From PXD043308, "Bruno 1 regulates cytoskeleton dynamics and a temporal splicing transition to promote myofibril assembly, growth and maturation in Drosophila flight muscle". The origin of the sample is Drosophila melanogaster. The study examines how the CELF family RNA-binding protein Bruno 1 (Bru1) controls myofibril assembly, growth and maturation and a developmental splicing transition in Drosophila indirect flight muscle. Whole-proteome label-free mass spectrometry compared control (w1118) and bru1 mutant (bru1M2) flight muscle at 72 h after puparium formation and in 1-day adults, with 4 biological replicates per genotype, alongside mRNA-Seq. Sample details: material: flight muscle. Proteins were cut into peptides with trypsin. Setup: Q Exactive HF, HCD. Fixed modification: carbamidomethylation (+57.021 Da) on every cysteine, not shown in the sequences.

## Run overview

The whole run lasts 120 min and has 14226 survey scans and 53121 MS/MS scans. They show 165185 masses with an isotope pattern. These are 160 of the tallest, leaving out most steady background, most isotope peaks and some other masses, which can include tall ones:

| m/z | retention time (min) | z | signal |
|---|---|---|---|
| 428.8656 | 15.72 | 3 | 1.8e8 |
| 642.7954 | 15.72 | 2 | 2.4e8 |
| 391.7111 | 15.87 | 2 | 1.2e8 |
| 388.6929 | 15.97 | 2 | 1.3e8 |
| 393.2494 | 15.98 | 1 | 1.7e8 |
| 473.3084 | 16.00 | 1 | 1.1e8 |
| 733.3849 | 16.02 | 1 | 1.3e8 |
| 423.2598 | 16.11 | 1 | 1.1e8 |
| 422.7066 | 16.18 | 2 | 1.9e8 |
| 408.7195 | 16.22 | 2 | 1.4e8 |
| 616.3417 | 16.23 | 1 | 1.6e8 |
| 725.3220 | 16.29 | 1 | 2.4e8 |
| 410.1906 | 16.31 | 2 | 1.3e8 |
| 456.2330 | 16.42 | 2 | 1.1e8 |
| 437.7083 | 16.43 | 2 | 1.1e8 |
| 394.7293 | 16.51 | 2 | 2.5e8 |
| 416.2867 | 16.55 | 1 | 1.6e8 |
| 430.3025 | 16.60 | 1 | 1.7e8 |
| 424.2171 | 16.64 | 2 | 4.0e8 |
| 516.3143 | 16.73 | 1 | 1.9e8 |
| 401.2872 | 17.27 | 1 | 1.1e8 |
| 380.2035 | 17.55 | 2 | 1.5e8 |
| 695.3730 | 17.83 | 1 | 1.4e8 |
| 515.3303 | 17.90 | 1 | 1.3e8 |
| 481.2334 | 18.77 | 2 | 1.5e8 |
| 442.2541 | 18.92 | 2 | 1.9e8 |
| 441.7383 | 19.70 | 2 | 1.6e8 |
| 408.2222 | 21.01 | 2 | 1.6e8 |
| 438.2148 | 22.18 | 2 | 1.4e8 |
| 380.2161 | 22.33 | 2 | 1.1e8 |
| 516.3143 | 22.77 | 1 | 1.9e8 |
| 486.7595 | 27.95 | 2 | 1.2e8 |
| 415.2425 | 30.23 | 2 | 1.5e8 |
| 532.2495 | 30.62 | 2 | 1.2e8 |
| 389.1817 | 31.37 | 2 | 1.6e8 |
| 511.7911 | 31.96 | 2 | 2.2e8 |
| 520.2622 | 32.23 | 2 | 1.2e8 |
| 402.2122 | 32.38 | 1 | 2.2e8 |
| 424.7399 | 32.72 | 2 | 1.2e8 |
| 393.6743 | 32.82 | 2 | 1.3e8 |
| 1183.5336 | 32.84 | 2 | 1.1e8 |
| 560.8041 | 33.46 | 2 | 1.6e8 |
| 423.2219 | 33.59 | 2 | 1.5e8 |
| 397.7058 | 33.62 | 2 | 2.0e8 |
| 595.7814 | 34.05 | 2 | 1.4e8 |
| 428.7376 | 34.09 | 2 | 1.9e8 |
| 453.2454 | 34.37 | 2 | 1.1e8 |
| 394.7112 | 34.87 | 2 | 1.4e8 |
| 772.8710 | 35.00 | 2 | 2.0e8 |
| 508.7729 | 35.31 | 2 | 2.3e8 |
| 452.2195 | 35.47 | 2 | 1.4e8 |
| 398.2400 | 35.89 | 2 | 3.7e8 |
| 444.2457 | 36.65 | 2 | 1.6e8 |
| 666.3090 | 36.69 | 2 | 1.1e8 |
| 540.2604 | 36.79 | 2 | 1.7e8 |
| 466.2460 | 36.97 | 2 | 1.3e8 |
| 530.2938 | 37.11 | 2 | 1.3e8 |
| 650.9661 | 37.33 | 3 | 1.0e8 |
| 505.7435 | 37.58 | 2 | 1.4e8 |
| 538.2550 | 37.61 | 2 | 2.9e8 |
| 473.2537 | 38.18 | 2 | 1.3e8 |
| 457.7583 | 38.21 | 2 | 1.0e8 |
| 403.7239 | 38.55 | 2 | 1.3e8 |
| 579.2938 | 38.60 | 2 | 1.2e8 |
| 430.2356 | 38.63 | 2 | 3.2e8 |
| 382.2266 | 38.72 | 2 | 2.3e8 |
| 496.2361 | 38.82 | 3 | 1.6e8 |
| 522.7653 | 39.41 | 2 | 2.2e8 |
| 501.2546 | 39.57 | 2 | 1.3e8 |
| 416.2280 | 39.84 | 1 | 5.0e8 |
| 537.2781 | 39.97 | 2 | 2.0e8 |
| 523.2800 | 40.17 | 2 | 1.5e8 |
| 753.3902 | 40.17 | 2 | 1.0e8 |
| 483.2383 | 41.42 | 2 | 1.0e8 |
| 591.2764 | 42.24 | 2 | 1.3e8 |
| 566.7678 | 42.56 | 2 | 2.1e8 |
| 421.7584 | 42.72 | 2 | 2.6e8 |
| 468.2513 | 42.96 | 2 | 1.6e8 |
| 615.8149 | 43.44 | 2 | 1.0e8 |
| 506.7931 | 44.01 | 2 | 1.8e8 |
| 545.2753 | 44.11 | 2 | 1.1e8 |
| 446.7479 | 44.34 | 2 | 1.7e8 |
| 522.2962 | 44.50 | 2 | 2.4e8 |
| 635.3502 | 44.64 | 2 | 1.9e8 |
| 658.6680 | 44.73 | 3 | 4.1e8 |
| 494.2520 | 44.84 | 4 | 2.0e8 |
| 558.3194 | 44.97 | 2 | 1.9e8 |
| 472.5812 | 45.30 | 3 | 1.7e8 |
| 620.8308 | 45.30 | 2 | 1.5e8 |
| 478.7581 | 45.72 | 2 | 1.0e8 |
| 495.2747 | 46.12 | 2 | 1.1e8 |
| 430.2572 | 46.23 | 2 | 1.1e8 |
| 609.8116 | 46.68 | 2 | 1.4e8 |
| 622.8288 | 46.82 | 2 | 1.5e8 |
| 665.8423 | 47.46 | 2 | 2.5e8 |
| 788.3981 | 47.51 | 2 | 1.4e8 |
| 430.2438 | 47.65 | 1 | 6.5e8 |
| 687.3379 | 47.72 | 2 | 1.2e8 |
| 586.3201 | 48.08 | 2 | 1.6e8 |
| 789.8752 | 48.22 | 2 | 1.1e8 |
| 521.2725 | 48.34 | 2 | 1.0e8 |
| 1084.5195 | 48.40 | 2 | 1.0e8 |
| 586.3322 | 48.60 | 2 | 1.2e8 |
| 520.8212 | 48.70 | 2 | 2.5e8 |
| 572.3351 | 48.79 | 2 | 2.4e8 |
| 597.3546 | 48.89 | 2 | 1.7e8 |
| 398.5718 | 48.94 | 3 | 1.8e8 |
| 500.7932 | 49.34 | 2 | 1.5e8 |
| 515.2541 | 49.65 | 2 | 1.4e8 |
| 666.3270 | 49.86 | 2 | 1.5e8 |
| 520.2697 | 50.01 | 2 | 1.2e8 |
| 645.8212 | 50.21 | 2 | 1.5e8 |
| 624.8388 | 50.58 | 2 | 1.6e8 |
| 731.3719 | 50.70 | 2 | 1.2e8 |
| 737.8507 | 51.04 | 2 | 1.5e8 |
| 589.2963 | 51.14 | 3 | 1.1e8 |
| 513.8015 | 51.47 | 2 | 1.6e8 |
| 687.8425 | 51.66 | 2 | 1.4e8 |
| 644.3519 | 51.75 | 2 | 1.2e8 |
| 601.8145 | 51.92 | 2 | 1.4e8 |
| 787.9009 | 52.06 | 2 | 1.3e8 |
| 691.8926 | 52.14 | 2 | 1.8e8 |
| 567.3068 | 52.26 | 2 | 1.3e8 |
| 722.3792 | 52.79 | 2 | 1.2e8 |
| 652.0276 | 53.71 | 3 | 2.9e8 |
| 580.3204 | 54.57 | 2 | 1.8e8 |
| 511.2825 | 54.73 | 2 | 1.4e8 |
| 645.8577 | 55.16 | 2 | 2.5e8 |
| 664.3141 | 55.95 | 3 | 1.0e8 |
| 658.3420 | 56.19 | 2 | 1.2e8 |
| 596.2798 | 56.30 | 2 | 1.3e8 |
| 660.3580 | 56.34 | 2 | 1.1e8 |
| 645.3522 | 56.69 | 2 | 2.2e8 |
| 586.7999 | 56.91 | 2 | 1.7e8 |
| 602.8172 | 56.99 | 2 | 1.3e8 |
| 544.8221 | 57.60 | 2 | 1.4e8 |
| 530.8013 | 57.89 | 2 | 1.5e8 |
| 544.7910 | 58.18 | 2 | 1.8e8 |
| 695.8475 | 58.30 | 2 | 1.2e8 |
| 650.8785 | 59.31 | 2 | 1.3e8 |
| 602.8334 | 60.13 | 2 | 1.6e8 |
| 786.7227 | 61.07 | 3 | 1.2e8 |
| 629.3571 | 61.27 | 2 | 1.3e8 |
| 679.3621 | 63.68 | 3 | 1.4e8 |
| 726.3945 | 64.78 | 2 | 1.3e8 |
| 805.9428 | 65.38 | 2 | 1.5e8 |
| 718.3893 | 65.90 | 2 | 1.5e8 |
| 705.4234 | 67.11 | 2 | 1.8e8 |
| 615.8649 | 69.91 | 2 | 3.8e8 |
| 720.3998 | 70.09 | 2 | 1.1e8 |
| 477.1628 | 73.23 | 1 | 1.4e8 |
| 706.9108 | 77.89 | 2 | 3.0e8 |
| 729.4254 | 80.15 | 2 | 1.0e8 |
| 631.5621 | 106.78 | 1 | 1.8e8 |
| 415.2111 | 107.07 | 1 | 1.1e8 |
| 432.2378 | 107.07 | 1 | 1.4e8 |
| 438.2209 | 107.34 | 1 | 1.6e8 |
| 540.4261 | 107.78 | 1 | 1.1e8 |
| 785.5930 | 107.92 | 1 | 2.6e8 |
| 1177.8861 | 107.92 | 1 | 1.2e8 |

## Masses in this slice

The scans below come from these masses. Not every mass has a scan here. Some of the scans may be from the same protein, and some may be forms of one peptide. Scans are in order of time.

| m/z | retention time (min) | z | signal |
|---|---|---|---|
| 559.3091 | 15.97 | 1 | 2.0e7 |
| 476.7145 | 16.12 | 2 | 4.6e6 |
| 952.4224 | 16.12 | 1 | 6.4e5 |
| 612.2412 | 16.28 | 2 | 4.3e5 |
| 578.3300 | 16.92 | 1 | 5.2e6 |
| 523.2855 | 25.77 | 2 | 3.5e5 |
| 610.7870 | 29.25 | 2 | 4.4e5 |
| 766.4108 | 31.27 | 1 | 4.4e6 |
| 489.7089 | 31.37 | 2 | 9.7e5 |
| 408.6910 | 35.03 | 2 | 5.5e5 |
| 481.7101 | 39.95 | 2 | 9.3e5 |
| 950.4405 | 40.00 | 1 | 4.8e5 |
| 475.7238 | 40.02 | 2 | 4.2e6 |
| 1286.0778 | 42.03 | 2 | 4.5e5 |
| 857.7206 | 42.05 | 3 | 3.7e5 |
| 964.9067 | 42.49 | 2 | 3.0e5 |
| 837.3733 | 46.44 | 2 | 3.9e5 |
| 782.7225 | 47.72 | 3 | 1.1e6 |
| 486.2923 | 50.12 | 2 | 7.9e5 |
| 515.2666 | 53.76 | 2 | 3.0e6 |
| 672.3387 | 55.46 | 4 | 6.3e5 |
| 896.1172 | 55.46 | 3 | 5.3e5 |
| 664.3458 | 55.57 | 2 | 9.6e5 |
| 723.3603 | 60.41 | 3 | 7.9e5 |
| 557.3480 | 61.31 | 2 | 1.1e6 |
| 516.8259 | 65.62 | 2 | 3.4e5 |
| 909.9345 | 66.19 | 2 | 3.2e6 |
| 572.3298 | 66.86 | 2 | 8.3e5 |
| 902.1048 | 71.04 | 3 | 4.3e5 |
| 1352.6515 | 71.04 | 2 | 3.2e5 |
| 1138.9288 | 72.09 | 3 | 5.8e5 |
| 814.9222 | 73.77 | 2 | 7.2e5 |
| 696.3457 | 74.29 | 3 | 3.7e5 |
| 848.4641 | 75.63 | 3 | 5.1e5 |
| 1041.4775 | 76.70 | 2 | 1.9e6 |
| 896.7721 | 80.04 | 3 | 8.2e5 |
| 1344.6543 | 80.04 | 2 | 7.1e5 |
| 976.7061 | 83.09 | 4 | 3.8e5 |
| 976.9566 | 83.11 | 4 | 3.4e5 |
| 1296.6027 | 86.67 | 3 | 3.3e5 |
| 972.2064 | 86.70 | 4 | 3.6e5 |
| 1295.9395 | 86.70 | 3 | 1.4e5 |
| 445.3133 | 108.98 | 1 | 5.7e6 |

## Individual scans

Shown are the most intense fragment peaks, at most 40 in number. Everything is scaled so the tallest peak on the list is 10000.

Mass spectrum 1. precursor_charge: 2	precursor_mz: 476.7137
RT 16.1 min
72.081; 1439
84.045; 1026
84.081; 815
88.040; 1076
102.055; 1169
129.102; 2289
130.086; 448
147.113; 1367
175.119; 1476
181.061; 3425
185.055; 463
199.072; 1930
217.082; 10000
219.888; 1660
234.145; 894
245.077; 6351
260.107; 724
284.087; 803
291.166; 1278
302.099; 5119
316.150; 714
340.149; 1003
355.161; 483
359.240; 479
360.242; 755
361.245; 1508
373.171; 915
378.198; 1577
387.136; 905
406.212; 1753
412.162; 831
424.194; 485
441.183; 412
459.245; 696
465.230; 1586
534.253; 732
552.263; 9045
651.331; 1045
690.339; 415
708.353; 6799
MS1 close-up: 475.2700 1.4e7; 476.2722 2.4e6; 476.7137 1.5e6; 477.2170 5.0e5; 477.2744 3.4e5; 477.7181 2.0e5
Proposed sequence: DEGVSSSGSK (very strong)
Ion assignments: 72.081 is imm V, 84.045 is imm E-18, 84.081 is imm K-17, 88.040 is a1, 102.055 is imm E, 129.102 is y1-18, 130.086 is y1-17, 147.113 is y1, 217.082 is a2, 234.145 is y2, 245.077 is b2, 284.087 is b3-18, 291.166 is y3, 302.099 is b3, 373.171 is EGVS internal, 378.198 is y4, 465.230 is y5, 534.253 is y6-18, 552.263 is y6, 651.331 is y7, 690.339 is y8-18, 708.353 is y8

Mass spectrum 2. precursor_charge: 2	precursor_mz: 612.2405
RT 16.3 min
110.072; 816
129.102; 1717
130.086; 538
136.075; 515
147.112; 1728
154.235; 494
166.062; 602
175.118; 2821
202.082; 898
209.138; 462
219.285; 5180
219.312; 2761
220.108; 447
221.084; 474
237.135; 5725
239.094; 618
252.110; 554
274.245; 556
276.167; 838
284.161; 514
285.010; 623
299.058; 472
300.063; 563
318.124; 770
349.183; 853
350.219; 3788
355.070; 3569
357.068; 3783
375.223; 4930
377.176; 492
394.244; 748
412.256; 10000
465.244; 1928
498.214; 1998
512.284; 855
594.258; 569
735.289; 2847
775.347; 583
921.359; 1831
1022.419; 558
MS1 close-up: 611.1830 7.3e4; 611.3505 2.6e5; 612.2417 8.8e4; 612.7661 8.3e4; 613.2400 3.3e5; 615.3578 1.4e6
Proposed sequence: SNTGEGGEDSDR (strong)
Ion assignments: 175.118 is y1, 202.082 is b2, 377.176 is y3, 735.289 is y7, 921.359 is y9

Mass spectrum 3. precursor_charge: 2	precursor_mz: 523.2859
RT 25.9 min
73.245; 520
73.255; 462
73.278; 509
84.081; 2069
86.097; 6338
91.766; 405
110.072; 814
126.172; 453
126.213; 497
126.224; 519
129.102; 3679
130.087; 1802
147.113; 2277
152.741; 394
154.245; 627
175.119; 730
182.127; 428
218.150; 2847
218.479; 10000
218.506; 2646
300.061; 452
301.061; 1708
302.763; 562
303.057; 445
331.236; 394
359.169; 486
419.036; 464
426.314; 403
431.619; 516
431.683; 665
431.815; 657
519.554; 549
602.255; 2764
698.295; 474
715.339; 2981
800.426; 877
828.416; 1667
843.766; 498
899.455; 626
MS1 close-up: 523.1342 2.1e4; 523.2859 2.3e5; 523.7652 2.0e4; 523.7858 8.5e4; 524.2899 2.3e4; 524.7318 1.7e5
Proposed sequence: RSDNELIAK (very strong)
Ion assignments: 84.081 is imm K-17, 86.097 is imm L/I, 129.102 is y1-18, 130.087 is y1-17, 147.113 is y1, 218.150 is y2, 331.236 is y3, 359.169 is b3, 602.255 is b5, 715.339 is b6, 800.426 is a7, 828.416 is b7, 899.455 is b8

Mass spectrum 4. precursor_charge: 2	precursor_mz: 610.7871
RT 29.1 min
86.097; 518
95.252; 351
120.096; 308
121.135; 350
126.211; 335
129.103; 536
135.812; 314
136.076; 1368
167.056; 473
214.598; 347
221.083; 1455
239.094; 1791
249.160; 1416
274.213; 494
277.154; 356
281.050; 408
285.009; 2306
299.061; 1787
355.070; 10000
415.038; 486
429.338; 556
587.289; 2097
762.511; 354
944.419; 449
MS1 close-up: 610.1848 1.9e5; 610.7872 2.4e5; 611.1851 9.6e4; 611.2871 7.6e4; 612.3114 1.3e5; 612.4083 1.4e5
Proposed sequence: YLNQDPNNSR (weak)
Ion assignments: 86.097 is imm L/I, 136.076 is imm Y, 249.160 is a2, 277.154 is b2, 587.289 is y5, 944.419 is y8

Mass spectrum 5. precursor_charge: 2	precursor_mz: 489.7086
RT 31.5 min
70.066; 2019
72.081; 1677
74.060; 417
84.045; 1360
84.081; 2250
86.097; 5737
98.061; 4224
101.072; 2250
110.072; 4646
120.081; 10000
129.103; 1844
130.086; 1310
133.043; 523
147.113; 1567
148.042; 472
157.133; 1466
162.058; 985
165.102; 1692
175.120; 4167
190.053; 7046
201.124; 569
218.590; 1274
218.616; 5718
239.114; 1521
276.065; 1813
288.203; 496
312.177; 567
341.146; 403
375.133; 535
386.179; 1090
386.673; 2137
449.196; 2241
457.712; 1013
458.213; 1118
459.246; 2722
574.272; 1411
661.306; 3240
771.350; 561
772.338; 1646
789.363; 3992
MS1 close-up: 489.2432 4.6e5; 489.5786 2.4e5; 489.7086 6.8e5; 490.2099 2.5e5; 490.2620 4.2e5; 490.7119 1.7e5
Proposed sequence: [Acetyl]-M[Oxidation]QSDFHR (very strong)
Ion assignments: 84.045 is imm Q-17, 101.072 is imm Q, 110.072 is imm H, 120.081 is imm F, 162.058 is a1, 175.120 is y1, 190.053 is b1, 312.177 is y2, 341.146 is b3-64, 386.179 is y6-18^2+, 386.673 is y6-17^2+, 457.712 is parent-64^2+, 458.213 is parent-64^2+ iso1, 459.246 is y3, 574.272 is y4, 661.306 is y5, 771.350 is y6-18, 772.338 is y6-17, 789.363 is y6

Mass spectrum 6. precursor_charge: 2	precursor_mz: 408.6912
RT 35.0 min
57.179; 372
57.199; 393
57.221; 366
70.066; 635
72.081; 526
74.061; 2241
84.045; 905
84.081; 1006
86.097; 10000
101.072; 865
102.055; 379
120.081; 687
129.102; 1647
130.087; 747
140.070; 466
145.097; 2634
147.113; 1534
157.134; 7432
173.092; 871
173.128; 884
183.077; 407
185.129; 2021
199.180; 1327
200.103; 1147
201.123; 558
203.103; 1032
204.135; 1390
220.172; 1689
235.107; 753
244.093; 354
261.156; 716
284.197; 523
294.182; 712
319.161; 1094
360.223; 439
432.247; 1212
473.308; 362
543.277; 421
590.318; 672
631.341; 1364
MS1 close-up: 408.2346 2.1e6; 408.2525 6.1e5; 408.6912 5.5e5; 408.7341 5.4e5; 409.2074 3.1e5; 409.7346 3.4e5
Proposed sequence: SPTPDDGK (weak)
Ion assignments: 70.066 is imm P, 74.061 is imm T, 84.081 is imm K-17, 129.102 is y1-18, 130.087 is y1-17, 147.113 is y1, 204.135 is y2, 319.161 is y3

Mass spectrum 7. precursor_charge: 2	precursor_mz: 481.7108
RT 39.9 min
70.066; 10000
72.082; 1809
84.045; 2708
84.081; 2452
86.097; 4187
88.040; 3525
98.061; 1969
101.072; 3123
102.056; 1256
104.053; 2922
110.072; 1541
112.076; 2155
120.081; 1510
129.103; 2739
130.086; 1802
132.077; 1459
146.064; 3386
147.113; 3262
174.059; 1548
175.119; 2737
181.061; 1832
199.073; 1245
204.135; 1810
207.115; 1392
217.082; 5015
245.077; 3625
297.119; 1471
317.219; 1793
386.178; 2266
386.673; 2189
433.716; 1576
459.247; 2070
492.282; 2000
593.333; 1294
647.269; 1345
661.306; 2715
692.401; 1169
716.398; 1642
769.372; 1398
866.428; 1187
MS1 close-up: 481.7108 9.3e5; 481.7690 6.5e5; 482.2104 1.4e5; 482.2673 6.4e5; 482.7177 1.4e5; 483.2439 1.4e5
Relative to scan 5, this peptide measures about 16.00 Da lighter. The peaks in common include that scan's y1, y3 and y5. Shifted by that mass: scan 5's b1 to 174.059.
Proposed sequence: [Acetyl]-MQSDFHR (very strong)
Ion assignments: 84.045 is imm Q-17, 88.040 is imm D, 101.072 is imm Q, 104.053 is imm M, 110.072 is imm H, 120.081 is imm F, 146.064 is a1, 174.059 is b1, 175.119 is y1, 386.178 is y6-18^2+, 386.673 is y6-17^2+, 459.247 is y3, 661.306 is y5

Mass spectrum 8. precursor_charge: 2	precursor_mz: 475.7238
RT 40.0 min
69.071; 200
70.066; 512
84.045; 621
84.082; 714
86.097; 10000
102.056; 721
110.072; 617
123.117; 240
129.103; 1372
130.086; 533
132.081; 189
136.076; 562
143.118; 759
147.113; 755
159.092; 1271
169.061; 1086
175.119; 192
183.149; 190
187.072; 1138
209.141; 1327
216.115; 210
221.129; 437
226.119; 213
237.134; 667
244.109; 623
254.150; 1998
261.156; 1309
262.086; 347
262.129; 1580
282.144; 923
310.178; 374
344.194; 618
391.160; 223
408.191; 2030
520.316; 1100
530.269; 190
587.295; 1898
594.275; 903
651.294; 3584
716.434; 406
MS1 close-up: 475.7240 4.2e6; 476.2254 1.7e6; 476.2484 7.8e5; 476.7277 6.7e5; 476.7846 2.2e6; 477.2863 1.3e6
Proposed sequence: EGIGWM[Oxidation]NK (very strong)
Ion assignments: 84.045 is imm E-18, 84.082 is imm K-17, 86.097 is imm L/I, 102.056 is a1, 129.103 is y1-18, 130.086 is y1-17, 147.113 is y1, 159.092 is imm W, 169.061 is b2-18, 187.072 is b2, 216.115 is GW-28 internal, 244.109 is GW internal, 261.156 is y2, 262.086 is M[Oxidation]N internal, 282.144 is b3-18, 344.194 is y3-64, 408.191 is y3, 530.269 is y4-64, 587.295 is y5-64, 594.275 is y4, 651.294 is y5

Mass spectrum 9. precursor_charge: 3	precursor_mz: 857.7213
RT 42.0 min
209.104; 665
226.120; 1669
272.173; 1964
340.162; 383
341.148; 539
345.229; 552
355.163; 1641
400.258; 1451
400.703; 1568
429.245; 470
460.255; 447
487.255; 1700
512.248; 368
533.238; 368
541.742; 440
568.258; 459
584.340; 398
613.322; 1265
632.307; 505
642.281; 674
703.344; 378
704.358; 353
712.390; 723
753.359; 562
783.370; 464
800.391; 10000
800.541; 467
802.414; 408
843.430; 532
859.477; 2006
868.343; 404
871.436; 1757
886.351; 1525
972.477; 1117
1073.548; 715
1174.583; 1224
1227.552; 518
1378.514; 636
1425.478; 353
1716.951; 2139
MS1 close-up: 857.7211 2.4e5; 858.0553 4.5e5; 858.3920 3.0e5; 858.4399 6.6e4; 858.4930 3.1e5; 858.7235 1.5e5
Proposed sequence: EDPQETGEPAGNTATTTAPAGDDAVR (strong)
Ion assignments: 226.120 is PQ internal, 340.162 is PAGN internal, 341.148 is DPQ internal, 345.229 is y3, 355.163 is PQE internal, 400.703 is y8^2+, 460.255 is y4, 512.248 is PAGNTA internal, 632.307 is y6, 642.281 is PQETGE internal, 703.344 is y7, 783.370 is y8-17, 800.391 is y8, 868.343 is b8-18, 871.436 is y9, 886.351 is b8, 972.477 is y10, 1174.583 is y12

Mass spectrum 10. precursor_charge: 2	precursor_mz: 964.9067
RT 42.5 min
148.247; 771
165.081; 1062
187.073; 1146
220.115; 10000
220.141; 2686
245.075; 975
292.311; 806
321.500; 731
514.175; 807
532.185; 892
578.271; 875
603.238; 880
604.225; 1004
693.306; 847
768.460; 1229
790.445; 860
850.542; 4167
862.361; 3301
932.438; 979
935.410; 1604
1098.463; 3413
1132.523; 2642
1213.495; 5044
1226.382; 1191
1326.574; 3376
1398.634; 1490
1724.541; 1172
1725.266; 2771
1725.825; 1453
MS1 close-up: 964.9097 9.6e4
Proposed sequence: ADEDTALDYNQDESASGK (strong)
Ion assignments: 187.073 is b2, 514.175 is b5-18, 532.185 is b5, 578.271 is y6, 693.306 is y7, 935.410 is y9, 1098.463 is y10, 1213.495 is y11, 1326.574 is y12

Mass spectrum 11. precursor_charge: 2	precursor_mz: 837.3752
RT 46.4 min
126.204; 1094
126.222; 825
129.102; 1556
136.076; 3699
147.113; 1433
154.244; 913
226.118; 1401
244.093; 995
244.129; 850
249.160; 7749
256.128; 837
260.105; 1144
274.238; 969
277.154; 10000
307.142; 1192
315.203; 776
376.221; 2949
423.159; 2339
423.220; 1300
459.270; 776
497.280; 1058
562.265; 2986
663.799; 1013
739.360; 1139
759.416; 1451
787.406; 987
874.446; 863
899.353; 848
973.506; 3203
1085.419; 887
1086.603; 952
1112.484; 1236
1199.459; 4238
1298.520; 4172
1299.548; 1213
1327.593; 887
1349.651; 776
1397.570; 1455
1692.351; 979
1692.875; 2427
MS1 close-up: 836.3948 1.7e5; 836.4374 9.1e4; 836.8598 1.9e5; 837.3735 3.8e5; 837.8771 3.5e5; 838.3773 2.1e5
Proposed sequence: YLVVNADEGEPGTCK with a sodium ion in place of a proton (+21.982 Da) (unlocalised) (strong)
Ion assignments: 129.102 is y1-18, 136.076 is imm Y, 147.113 is y1, 249.160 is a2, 256.128 is PGT internal, 277.154 is b2, 307.142 is y2, 376.221 is b3, 562.265 is y5, 899.353 is y8, 1085.419 is y10, 1112.484 is b10, 1199.459 is y11, 1298.520 is y12

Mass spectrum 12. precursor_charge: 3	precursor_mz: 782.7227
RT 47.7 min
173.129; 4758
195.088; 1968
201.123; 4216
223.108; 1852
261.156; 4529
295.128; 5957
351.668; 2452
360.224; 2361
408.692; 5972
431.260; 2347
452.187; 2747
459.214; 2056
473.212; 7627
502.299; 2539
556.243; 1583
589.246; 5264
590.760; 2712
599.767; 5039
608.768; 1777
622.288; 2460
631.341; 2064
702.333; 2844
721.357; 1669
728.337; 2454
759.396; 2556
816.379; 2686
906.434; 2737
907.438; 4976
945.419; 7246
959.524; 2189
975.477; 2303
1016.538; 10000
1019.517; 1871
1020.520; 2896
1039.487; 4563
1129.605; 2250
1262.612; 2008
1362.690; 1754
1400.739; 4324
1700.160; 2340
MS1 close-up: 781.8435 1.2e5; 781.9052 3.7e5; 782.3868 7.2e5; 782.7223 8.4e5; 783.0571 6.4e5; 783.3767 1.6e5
Proposed sequence: HGGEAHINEPSSIGSLQEAAVNK at M+1 (very strong)
Ion assignments: 173.129 is SI-28 internal, 195.088 is b2, 201.123 is SI internal, 261.156 is y2, 295.128 is b6^2+, 351.668 is b7^2+, 360.224 is y3, 408.692 is b8^2+, 431.260 is y4, 452.187 is b5, 473.212 is b9^2+, 502.299 is y5, 556.243 is b11-18^2+, 589.246 is b6, 599.767 is b12-18^2+, 608.768 is b12^2+, 631.341 is y6, 702.333 is b7, 728.337 is b15-18^2+, 759.396 is y7, 816.379 is b8, 945.419 is b9, 959.524 is y9, 1016.538 is y10, 1129.605 is y11, 1400.739 is y14

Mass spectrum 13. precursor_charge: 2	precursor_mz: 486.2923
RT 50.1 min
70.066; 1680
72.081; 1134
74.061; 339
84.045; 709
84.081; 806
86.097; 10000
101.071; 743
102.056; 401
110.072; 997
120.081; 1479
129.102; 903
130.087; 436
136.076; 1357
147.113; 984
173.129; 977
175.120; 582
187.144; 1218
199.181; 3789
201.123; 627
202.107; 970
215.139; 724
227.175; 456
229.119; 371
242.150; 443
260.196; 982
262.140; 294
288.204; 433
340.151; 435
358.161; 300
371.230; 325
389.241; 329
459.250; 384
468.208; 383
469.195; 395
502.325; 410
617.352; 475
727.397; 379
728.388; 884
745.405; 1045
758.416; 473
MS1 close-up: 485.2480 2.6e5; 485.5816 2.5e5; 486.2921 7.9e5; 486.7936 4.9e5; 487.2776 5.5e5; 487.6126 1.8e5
Proposed sequence: LIQDIELK (very strong)
Ion assignments: 84.045 is imm E-18, 84.081 is imm K-17, 86.097 is imm L/I, 101.071 is imm Q, 102.056 is imm E, 129.102 is y1-18, 130.087 is y1-17, 147.113 is y1, 199.181 is a2, 201.123 is DI-28 internal, 227.175 is b2, 229.119 is DI internal, 242.150 is IQ internal, 260.196 is y2, 340.151 is DIE-18 internal, 358.161 is DIE internal, 371.230 is y3-18, 389.241 is y3, 502.325 is y4, 617.352 is y5, 727.397 is y6-18, 728.388 is y6-17, 745.405 is y6

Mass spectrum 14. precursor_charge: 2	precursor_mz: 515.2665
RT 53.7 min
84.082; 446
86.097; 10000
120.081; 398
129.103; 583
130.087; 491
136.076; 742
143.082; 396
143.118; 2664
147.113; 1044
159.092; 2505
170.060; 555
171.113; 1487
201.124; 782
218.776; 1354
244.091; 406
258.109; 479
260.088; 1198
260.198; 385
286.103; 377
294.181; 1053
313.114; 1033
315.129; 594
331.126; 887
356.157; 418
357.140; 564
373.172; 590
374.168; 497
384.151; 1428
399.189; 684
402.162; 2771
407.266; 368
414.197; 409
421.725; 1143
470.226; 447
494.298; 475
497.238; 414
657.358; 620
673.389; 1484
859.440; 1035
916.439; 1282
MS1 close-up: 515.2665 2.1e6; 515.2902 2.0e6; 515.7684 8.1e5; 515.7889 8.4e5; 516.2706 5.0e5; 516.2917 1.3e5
Proposed sequence: LGSDYSLFK (very strong)
Ion assignments: 84.082 is imm K-17, 86.097 is imm L/I, 120.081 is imm F, 129.103 is y1-18, 130.087 is y1-17, 136.076 is imm Y, 143.118 is a2, 147.113 is y1, 171.113 is b2, 201.124 is SL internal, 260.088 is GSD internal, 294.181 is y2, 373.172 is b4, 407.266 is y3, 494.298 is y4, 657.358 is y5, 916.439 is y8

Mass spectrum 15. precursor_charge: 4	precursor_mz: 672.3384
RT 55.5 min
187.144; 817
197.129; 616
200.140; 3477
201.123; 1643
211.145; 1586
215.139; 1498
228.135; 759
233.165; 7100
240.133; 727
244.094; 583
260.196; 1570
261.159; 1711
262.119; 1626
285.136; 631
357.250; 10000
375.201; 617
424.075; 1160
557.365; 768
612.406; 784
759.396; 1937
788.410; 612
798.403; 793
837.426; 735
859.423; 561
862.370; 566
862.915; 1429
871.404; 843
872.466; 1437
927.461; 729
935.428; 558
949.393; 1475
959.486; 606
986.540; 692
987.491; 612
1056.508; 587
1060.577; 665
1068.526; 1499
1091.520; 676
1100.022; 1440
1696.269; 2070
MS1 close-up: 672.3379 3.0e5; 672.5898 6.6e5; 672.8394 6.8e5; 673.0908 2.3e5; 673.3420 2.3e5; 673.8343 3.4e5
Proposed sequence: LFNISGHVNRPCTVEEEM[Oxidation]SIPLK (very strong)
Ion assignments: 200.140 is NI-28 internal, 201.123 is IS internal, 211.145 is IP internal, 228.135 is NI internal, 233.165 is a2, 260.196 is y2, 261.159 is b2, 262.119 is FN internal, 357.250 is y3, 375.201 is b3, 557.365 is y5, 798.403 is b14^2+, 862.915 is b15^2+, 927.461 is b16^2+, 959.486 is y16^2+, 1056.508 is y18^2+, 1091.520 is y9, 1100.022 is y19^2+

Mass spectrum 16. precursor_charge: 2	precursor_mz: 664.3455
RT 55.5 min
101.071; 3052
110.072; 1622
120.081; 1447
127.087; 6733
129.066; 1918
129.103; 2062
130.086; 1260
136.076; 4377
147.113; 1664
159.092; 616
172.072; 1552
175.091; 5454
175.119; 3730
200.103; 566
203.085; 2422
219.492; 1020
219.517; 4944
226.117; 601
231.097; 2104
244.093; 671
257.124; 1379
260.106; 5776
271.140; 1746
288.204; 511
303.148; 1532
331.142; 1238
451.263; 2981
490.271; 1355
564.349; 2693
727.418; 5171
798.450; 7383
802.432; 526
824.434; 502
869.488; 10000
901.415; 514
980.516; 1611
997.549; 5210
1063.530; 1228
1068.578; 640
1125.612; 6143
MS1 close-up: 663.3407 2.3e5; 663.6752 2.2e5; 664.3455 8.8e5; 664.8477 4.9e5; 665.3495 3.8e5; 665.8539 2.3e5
Proposed sequence: AMGAQAAYIYIR (very strong)
Ion assignments: 101.071 is imm Q, 129.066 is GA internal, 136.076 is imm Y, 175.091 is a2, 175.119 is y1, 200.103 is AQ internal, 203.085 is b2, 257.124 is GAQ internal, 260.106 is b3, 271.140 is AQA internal, 288.204 is y2, 303.148 is a4, 331.142 is b4, 451.263 is y3, 564.349 is y4, 727.418 is y5, 798.450 is y6, 869.488 is y7, 980.516 is y8-17, 997.549 is y8, 1068.578 is y9, 1125.612 is y10

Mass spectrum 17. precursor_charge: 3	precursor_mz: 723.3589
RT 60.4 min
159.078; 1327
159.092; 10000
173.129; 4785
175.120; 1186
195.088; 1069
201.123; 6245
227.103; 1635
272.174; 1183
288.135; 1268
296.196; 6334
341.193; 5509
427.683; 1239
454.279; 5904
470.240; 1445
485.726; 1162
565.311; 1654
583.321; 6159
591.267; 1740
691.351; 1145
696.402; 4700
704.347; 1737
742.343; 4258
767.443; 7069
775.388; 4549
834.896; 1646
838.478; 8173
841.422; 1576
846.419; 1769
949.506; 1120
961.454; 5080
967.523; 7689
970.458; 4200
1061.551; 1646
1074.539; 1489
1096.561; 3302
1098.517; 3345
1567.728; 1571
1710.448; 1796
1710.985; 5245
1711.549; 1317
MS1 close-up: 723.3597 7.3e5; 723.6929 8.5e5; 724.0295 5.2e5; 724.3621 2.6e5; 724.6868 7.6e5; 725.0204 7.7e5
Proposed sequence: ISIWTADGNNEEAALEIGHK (very strong)
Ion assignments: 159.092 is imm W, 173.129 is a2, 195.088 is GH internal, 201.123 is b2, 288.135 is WT internal, 296.196 is b3-18, 341.193 is y3, 454.279 is y4, 565.311 is y5-18, 583.321 is y5, 696.402 is y6, 767.443 is y7, 834.896 is y16^2+, 838.478 is y8, 949.506 is y9-18, 967.523 is y9, 1096.561 is y10, 1567.728 is y15

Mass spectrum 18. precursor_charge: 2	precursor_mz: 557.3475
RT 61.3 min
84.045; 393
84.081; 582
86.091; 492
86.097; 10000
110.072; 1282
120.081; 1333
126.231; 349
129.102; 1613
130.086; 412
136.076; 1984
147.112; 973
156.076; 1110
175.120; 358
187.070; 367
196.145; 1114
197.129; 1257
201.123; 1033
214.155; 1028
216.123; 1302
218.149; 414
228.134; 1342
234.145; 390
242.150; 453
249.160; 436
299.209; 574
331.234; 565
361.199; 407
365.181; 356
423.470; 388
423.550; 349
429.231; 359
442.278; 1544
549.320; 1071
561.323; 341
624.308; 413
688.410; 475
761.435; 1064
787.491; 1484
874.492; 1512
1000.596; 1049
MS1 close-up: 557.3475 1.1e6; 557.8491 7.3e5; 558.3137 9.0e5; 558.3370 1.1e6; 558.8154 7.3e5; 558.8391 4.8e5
Proposed sequence: IGGVTLEILAK (very strong)
Ion assignments: 84.045 is imm E-18, 84.081 is imm K-17, 86.097 is imm L/I, 129.102 is y1-18, 130.086 is y1-17, 147.112 is y1, 201.123 is y2-17, 218.149 is y2, 228.134 is b3, 331.234 is y3, 787.491 is y7, 1000.596 is y10

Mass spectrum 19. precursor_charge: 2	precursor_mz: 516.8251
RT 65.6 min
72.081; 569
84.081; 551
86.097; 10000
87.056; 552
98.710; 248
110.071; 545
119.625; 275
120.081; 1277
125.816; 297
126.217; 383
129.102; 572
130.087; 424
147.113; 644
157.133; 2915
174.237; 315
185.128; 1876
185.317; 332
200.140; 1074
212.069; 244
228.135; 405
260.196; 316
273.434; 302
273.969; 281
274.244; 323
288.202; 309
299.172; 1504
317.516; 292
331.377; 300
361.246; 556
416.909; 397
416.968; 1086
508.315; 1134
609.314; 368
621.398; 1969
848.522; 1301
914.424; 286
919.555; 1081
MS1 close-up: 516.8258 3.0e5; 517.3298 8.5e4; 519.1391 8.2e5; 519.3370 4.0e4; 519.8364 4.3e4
Proposed sequence: LANILFTLK (very strong)
Ion assignments: 84.081 is imm K-17, 86.097 is imm L/I, 87.056 is imm N, 120.081 is imm F, 129.102 is y1-18, 130.087 is y1-17, 147.113 is y1, 157.133 is a2, 185.128 is b2, 200.140 is NI-28 internal, 228.135 is NI internal, 260.196 is y2, 299.172 is b3, 361.246 is y3, 508.315 is y4, 621.398 is y5, 848.522 is y7, 919.555 is y8

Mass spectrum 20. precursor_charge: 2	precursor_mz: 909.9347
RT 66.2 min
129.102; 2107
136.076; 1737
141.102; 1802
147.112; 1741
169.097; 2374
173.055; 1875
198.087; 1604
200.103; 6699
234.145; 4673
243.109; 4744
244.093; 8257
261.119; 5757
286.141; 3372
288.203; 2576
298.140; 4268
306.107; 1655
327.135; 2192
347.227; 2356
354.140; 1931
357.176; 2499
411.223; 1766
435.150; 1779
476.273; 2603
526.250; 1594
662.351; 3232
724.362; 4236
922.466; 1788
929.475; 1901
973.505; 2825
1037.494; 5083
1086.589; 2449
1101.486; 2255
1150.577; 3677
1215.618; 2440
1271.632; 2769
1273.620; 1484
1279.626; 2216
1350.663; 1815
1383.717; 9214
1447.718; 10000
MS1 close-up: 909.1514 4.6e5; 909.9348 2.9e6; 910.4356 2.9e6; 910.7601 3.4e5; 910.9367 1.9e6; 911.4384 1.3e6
Proposed sequence: GDAQPAEIDM[Oxidation]LWEISK (very strong)
Ion assignments: 129.102 is y1-18, 141.102 is PA-28 internal, 147.112 is y1, 169.097 is PA internal, 173.055 is b2, 200.103 is AQ internal, 234.145 is y2, 244.093 is b3, 298.140 is PAE internal, 347.227 is y3, 354.140 is b4-18, 411.223 is PAEI internal, 476.273 is y4, 526.250 is PAEID internal, 662.351 is y5, 724.362 is y12^2+, 922.466 is y7, 973.505 is y8-64, 1037.494 is y8, 1086.589 is y9-64, 1150.577 is y9, 1215.618 is y10-64, 1279.626 is y10, 1350.663 is y11, 1383.717 is y12-64, 1447.718 is y12

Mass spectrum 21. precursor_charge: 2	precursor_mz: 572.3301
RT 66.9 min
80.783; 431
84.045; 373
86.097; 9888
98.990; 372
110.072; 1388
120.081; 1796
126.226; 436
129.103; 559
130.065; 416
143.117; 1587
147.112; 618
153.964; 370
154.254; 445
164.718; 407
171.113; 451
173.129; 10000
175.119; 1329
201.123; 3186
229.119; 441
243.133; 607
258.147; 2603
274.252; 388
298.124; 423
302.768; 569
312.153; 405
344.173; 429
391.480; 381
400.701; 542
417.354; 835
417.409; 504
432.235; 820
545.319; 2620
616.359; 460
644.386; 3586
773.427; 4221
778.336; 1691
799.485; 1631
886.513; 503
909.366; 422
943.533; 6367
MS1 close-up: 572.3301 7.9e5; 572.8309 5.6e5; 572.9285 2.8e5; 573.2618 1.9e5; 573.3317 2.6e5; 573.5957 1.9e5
Proposed sequence: SLGLEVIAWR (very strong)
Ion assignments: 84.045 is imm E-18, 86.097 is imm L/I, 143.117 is LG-28 internal, 171.113 is LG internal, 173.129 is a2, 175.119 is y1, 201.123 is b2, 229.119 is EV internal, 243.133 is LE internal, 258.147 is b3, 344.173 is y2-17, 432.235 is y3, 545.319 is y4, 644.386 is y5, 773.427 is y6, 886.513 is y7, 943.533 is y8

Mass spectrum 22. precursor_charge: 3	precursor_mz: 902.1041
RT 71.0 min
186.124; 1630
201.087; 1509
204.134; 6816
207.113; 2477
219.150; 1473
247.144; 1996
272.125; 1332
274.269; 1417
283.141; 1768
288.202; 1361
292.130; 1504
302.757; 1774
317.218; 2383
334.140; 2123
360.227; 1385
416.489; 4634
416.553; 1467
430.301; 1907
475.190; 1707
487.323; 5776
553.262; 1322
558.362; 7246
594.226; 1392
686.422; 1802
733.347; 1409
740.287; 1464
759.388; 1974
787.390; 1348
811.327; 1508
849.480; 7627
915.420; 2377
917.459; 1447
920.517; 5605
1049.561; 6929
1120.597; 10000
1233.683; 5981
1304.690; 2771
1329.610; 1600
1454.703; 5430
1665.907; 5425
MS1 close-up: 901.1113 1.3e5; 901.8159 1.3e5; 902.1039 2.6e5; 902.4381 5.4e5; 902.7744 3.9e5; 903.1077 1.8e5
Proposed sequence: GEFYNEASNM[Oxidation]QLAIAEAYQAGLIGK (very strong)
Ion assignments: 186.124 is y2-18, 201.087 is EA internal, 204.134 is y2, 272.125 is AEA internal, 292.130 is YQ internal, 317.218 is y3, 334.140 is b3, 430.301 is y4, 487.323 is y5, 558.362 is y6, 686.422 is y7, 740.287 is b6, 811.327 is b7, 849.480 is y8, 920.517 is y9, 1049.561 is y10, 1120.597 is y11, 1233.683 is y12

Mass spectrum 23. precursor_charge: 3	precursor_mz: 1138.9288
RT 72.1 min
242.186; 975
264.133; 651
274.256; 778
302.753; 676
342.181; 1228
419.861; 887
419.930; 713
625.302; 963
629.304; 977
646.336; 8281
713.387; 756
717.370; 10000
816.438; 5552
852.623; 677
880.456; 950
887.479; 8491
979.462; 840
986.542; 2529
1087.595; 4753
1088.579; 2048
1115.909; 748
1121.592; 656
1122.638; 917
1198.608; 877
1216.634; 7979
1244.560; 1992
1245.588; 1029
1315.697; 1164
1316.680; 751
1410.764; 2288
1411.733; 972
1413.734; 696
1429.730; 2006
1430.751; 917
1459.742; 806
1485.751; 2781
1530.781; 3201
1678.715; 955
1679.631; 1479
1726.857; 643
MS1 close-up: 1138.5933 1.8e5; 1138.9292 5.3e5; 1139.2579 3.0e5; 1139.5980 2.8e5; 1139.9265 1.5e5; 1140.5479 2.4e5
Proposed sequence: LKPPFPADVGVFGCPTTVTNVETVAVAPTICR at M+1 (strong)
Ion assignments: 242.186 is b2, 342.181 is PPF internal, 629.304 is y5-17, 646.336 is y5, 717.370 is y6, 816.438 is y7, 887.479 is y8, 986.542 is y9, 1087.595 is y10, 1198.608 is y11-18, 1216.634 is y11, 1315.697 is y12, 1411.733 is y13-18, 1429.730 is y13, 1485.751 is b14, 1530.781 is y14

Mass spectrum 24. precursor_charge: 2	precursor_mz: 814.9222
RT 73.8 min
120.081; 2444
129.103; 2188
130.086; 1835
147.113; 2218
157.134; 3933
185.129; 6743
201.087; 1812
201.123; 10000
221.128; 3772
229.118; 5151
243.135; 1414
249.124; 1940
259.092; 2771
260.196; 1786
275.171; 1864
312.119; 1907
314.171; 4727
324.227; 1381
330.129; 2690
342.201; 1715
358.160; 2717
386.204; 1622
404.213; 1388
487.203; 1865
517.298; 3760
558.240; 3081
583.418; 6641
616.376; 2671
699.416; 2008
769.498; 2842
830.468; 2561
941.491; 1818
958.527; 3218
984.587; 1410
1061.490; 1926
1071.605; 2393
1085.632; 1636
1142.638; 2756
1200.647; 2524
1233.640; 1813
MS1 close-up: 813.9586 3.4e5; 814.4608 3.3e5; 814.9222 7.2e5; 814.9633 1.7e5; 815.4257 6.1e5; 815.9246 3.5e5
Proposed sequence: DIEEAIQDVVLEQK (very strong)
Ion assignments: 129.103 is y1-18, 130.086 is y1-17, 147.113 is y1, 157.134 is AI-28 internal, 185.129 is AI internal, 201.087 is EA internal, 201.123 is a2, 229.118 is b2, 243.135 is IE internal, 259.092 is EE internal, 275.171 is y2, 312.119 is EEA-18 internal, 314.171 is EAI internal, 330.129 is EEA internal, 342.201 is VLE internal, 358.160 is b3, 386.204 is y3-18, 404.213 is y3, 487.203 is b4, 517.298 is y4, 558.240 is b5, 830.468 is y7, 941.491 is y8-17, 958.527 is y8, 1071.605 is y9, 1142.638 is y10

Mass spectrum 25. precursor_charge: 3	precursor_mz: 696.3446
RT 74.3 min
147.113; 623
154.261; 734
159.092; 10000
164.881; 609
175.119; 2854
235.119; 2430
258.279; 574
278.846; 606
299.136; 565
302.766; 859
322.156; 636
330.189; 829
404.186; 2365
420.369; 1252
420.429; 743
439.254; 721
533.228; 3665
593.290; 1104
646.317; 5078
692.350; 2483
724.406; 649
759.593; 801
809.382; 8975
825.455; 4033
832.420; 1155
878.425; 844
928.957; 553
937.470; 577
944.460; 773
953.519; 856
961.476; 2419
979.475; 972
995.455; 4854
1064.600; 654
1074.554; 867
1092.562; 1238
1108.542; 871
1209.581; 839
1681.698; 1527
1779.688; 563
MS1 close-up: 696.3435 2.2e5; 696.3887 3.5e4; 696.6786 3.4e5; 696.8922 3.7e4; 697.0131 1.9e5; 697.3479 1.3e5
Proposed sequence: HPLMNVWTLWYLENDR (very strong)
Ion assignments: 159.092 is imm W, 175.119 is y1, 235.119 is b2, 330.189 is b3-18, 404.186 is y3, 533.228 is y4, 593.290 is b5, 646.317 is y5, 692.350 is b6, 809.382 is y6, 878.425 is b7, 961.476 is b8-18, 979.475 is b8, 995.455 is y7, 1074.554 is b9-18, 1092.562 is b9, 1108.542 is y8, 1209.581 is y9

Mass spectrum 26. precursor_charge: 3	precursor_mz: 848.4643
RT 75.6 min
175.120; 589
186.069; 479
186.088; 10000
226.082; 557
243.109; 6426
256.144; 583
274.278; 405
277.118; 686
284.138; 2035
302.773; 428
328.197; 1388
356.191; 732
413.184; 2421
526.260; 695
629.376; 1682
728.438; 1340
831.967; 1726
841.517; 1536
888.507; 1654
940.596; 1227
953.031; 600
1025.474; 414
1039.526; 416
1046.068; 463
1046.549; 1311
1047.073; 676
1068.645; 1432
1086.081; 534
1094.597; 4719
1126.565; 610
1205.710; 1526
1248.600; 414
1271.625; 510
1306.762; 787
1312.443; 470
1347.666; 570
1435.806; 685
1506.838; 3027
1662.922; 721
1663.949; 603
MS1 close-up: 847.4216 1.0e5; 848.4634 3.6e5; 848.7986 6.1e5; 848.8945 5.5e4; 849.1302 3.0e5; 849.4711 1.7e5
Proposed sequence: NAGLPWELGVAETHQVLVLNNLR (very strong)
Ion assignments: 175.120 is y1, 186.088 is b2, 226.082 is b3-17, 243.109 is b3, 256.144 is PW-28 internal, 284.138 is PW internal, 328.197 is a4, 356.191 is b4, 413.184 is PWE internal, 629.376 is y5, 728.438 is y6, 831.967 is y15^2+, 841.517 is y7, 888.507 is y16^2+, 940.596 is y8, 953.031 is y17^2+, 1046.068 is y18^2+, 1068.645 is y9, 1086.081 is y19-17^2+, 1094.597 is y19^2+, 1205.710 is y10, 1306.762 is y11, 1435.806 is y12, 1506.838 is y13, 1662.922 is y15

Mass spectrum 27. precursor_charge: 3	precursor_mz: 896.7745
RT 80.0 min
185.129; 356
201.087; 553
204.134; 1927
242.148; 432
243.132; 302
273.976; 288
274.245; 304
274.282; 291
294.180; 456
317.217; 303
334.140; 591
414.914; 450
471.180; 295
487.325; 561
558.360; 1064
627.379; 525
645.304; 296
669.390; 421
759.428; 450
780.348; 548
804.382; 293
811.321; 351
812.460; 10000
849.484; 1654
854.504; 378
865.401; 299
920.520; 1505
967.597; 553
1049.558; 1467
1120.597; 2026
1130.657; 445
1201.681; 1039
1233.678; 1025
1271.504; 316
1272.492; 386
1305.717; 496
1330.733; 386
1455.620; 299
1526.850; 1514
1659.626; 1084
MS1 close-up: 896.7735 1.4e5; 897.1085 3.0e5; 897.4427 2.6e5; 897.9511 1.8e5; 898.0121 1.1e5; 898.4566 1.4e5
Relative to scan 22, the neutral mass is about 15.99 Da lighter. The peaks in common include scan 22's y3, y5, y6, y8, y9, y10, y11 and y12.
Proposed sequence: GEFYNEASNMQLAIAEAYQAGLIGK (very strong)
Ion assignments: 204.134 is y2, 242.148 is AGL internal, 317.217 is y3, 334.140 is b3, 487.325 is y5, 558.360 is y6, 669.390 is y7-17, 811.321 is b7, 849.484 is y8, 920.520 is y9, 1049.558 is y10, 1120.597 is y11, 1233.678 is y12, 1271.504 is b11, 1455.620 is b13
Further peaks fit a co-eluting peptide: GLPPVEAYLNIPELIR (2+), giving 627.379 is y5, 854.504 is y7, 967.597 is y8, 1130.657 is y9, 1330.733 is y11, 1526.850 is y13

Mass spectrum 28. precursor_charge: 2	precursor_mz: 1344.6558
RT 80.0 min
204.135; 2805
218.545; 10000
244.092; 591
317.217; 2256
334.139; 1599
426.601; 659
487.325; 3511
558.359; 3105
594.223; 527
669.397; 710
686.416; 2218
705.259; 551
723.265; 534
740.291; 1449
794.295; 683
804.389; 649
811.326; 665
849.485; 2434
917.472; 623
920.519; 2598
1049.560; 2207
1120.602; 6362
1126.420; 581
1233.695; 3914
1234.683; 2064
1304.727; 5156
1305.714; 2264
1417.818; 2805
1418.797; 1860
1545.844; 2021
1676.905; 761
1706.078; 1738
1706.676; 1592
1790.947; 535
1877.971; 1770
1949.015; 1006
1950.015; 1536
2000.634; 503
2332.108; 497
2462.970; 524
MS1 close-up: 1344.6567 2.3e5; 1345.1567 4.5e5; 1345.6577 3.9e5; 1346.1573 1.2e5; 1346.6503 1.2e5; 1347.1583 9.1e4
The same neutral mass as scan 27, at another charge and at about the same time. Shared peaks include that scan's y3, y5, y6, y8, y9, y10, y11 and y12.
Proposed sequence: GEFYNEASNMQLAIAEAYQAGLIGK (very strong)
Ion assignments: 204.135 is y2, 244.092 is NE internal, 317.217 is y3, 334.139 is b3, 487.325 is y5, 558.359 is y6, 594.223 is b5-17, 669.397 is y7-17, 686.416 is y7, 723.265 is b6-17, 740.291 is b6, 794.295 is b7-17, 811.326 is b7, 849.485 is y8, 920.519 is y9, 1049.560 is y10, 1120.602 is y11, 1126.420 is b10-17, 1233.695 is y12, 1304.727 is y13, 1417.818 is y14, 1545.844 is y15, 1676.905 is y16, 1790.947 is y17, 1877.971 is y18, 1949.015 is y19, 1950.015 is y19 iso1

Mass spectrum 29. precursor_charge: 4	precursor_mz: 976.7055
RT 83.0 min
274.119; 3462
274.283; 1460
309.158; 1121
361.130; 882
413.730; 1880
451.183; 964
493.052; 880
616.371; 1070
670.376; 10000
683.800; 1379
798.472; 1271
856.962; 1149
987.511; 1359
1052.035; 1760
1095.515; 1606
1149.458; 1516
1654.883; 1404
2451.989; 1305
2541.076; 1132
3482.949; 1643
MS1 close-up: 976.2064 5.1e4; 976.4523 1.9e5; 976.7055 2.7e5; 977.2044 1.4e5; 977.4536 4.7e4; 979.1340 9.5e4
Proposed sequence: SWEDM[Oxidation]QNEITSFDTVEDFWSLYNHIKPPSEIK at M+2 (weak)
Ion assignments: 274.119 is b2, 451.183 is TSFD internal, 670.376 is y6, 798.472 is y7, 987.511 is y16^2+, 1052.035 is y17^2+, 1149.458 is b9

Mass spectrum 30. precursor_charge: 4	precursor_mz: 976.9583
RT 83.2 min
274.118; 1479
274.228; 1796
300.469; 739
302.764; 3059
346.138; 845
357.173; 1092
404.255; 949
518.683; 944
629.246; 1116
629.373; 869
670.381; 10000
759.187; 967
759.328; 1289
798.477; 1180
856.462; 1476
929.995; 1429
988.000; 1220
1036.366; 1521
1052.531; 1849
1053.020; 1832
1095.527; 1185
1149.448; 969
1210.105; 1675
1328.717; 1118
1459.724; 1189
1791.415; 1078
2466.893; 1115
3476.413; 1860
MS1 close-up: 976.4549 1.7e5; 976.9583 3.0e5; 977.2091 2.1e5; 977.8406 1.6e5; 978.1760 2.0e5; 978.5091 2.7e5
Proposed sequence: SWEDM[Oxidation]QNEITSFDTVEDFWSLYNHIKPPSEIK at M+3 (weak)
Ion assignments: 274.118 is b2, 670.381 is y6, 798.477 is y7, 856.462 is y14^2+, 929.995 is y15^2+, 1036.366 is b8, 1149.448 is b9

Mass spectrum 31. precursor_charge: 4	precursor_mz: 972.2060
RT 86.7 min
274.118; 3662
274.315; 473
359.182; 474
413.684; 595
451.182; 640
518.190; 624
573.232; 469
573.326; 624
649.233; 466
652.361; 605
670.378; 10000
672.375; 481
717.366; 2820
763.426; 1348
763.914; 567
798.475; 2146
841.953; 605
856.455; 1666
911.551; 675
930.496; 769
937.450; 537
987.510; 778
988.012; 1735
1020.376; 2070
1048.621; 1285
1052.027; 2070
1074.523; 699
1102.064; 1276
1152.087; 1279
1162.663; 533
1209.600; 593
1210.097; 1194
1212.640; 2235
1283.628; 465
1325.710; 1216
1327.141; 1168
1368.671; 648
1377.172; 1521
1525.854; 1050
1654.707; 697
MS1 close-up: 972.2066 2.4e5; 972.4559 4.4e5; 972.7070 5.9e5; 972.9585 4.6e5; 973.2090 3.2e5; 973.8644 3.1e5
Proposed sequence: SWEDMQNEITSFDTVEDFWSLYNHIKPPSEIK (very strong)
Ion assignments: 274.118 is b2, 451.182 is TSFD internal, 518.190 is b4, 573.326 is y5, 649.233 is b5, 652.361 is y6-18, 670.378 is y6, 763.426 is y13^2+, 798.475 is y7, 856.455 is y14^2+, 911.551 is y8, 987.510 is y16^2+, 988.012 is y16^2+ iso1, 1020.376 is b8, 1048.621 is y9, 1052.027 is y17^2+, 1152.087 is y19^2+, 1162.663 is y10, 1209.600 is y20^2+, 1210.097 is y20^2+ iso1, 1325.710 is y11, 1368.671 is y23-17^2+, 1377.172 is y23^2+, 1525.854 is y13

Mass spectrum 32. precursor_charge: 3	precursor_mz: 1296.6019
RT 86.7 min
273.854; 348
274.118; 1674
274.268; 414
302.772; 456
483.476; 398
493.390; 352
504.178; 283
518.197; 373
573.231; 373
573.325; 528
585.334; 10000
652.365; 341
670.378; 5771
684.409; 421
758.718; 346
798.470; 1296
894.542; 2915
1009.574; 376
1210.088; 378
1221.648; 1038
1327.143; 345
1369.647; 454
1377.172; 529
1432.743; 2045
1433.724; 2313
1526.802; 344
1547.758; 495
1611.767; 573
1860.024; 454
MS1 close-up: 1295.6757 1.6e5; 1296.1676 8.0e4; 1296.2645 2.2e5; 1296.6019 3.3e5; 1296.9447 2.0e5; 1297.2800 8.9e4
Proposed sequence: SWEDMQNEITSFDTVEDFWSLYN[Deamidated]HIKPPSEIK at M+1 (weak); or SWEDMQN[Deamidated]EITSFDTVEDFWSLYNHIKPPSEIK at M+1 (very weak); or SWEDMQNEITSFDTVEDFWSLYNHIKPPSEIK at M+2 (very weak); or SWEDMQ[Deamidated]NEITSFDTVEDFWSLYNHIKPPSEIK at M+1 (very weak)
A deamidated peptide is hard to tell from a heavier isotope of the unmodified one.
Ion assignments, taking the likeliest candidate: 274.118 is b2, 504.178 is EDMQ internal, 518.197 is b4, 573.325 is y5, 652.365 is y6-18, 670.378 is y6, 798.470 is y7, 894.542 is y8-17, 1210.088 is y20^2+, 1327.143 is y22^2+, 1526.802 is y13

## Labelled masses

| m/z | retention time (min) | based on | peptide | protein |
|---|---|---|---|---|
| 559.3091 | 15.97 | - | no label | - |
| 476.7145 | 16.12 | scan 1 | DEGVSSSGSK | spp |
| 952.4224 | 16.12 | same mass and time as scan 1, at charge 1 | DEGVSSSGSK | spp |
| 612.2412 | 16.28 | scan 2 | SNTGEGGEDSDR | Glts |
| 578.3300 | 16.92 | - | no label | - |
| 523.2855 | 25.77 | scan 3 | RSDNELIAK | Glts |
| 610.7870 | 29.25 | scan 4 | YLNQDPNNSR (uncertain) | Glts, if the peptide is right |
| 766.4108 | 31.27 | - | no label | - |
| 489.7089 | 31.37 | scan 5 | [Acetyl]-M[Oxidation]QSDFHR | eIF4E1 |
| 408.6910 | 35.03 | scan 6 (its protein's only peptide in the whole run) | SPTPDDGK (uncertain) | HDC11209 (Q6IKX1), if the peptide is right (rests on one peptide) |
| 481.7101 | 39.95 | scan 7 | [Acetyl]-MQSDFHR | eIF4E1 |
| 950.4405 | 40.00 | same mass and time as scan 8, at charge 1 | EGIGWM[Oxidation]NK | ND-51 |
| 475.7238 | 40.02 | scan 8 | EGIGWM[Oxidation]NK | ND-51 |
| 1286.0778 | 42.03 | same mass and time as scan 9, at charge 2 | EDPQETGEPAGNTATTTAPAGDDAVR | eIF4E1 |
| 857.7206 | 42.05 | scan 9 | EDPQETGEPAGNTATTTAPAGDDAVR | eIF4E1 |
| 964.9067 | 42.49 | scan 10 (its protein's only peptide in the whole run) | ADEDTALDYNQDESASGK | kcc (rests on one peptide) |
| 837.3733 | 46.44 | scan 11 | YLVVNADEGEPGTCK, carrying a sodium ion in place of a proton (+21.982 Da) at an undetermined site | ND-51 |
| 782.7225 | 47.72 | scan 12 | HGGEAHINEPSSIGSLQEAAVNK at M+1 | Glts |
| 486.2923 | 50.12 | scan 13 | LIQDIELK | Glts |
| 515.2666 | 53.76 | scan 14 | LGSDYSLFK | eIF4E1 |
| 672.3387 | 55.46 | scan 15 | LFNISGHVNRPCTVEEEM[Oxidation]SIPLK | ND-51 |
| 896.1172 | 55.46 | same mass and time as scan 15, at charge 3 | LFNISGHVNRPCTVEEEM[Oxidation]SIPLK | ND-51 |
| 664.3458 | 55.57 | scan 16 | AMGAQAAYIYIR | ND-51 |
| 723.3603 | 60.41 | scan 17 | ISIWTADGNNEEAALEIGHK | eIF4E1 |
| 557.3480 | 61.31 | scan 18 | IGGVTLEILAK | Glts |
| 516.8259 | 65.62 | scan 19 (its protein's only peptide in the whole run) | LANILFTLK | RE73495p (B3DNM5) (rests on one peptide) |
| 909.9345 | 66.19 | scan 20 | GDAQPAEIDM[Oxidation]LWEISK | ND-51 |
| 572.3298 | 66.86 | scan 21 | SLGLEVIAWR | Glts |
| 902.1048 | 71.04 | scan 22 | GEFYNEASNM[Oxidation]QLAIAEAYQAGLIGK | ND-51 |
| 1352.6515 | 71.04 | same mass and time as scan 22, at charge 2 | GEFYNEASNM[Oxidation]QLAIAEAYQAGLIGK | ND-51 |
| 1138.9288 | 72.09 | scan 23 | LKPPFPADVGVFGCPTTVTNVETVAVAPTICR at M+1 | ND-51 |
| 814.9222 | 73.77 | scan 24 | DIEEAIQDVVLEQK | Glts |
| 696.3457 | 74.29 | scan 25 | HPLMNVWTLWYLENDR | eIF4E1 |
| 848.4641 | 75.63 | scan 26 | NAGLPWELGVAETHQVLVLNNLR | Glts |
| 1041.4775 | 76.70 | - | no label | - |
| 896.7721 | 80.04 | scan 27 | GEFYNEASNMQLAIAEAYQAGLIGK | ND-51 |
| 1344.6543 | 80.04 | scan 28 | GEFYNEASNMQLAIAEAYQAGLIGK | ND-51 |
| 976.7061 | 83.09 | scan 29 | SWEDM[Oxidation]QNEITSFDTVEDFWSLYNHIKPPSEIK at M+2 (uncertain) | eIF4E1, if the peptide is right |
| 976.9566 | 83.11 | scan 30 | SWEDM[Oxidation]QNEITSFDTVEDFWSLYNHIKPPSEIK at M+3 (uncertain) | eIF4E1, if the peptide is right |
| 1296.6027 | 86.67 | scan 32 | SWEDMQNEITSFDTVEDFWSLYN[Deamidated]HIKPPSEIK at M+1 (uncertain) | eIF4E1 |
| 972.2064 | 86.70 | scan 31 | SWEDMQNEITSFDTVEDFWSLYNHIKPPSEIK | eIF4E1 |
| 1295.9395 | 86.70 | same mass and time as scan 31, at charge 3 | SWEDMQNEITSFDTVEDFWSLYNHIKPPSEIK | eIF4E1 |
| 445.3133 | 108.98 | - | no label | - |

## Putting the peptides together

- Scans 2, 3, 12, 13, 18, 21, 24 and 26: 8 peptides of Glutamate synthase [NADH] (Glts, M9NFH8). These scans cover residues 184-193, 485-492, 843-853, 883-905, 983-994, 1141-1163, 1314-1322 and 1602-1615 of its 2115 residues. Scan 4 may belong here too.
- Scans 5, 7, 9, 14, 17, 25, 31 and 32: 6 peptides of Eukaryotic translation initiation factor 4E1 (eIF4E1, P48598). These scans cover residues 1-7, 49-74, 81-96, 99-139 and 205-224 of its 259 residues. Scans 29 and 30 may belong here too.
- Scans 8, 11, 15, 16, 20, 22, 23, 27 and 28: 7 peptides of NADH dehydrogenase [ubiquinone] flavoprotein 1, mitochondrial (ND-51, Q9VMI3). These scans cover residues 127-141, 163-199, 240-271, 290-312, 402-409 and 417-432 of its 474 residues.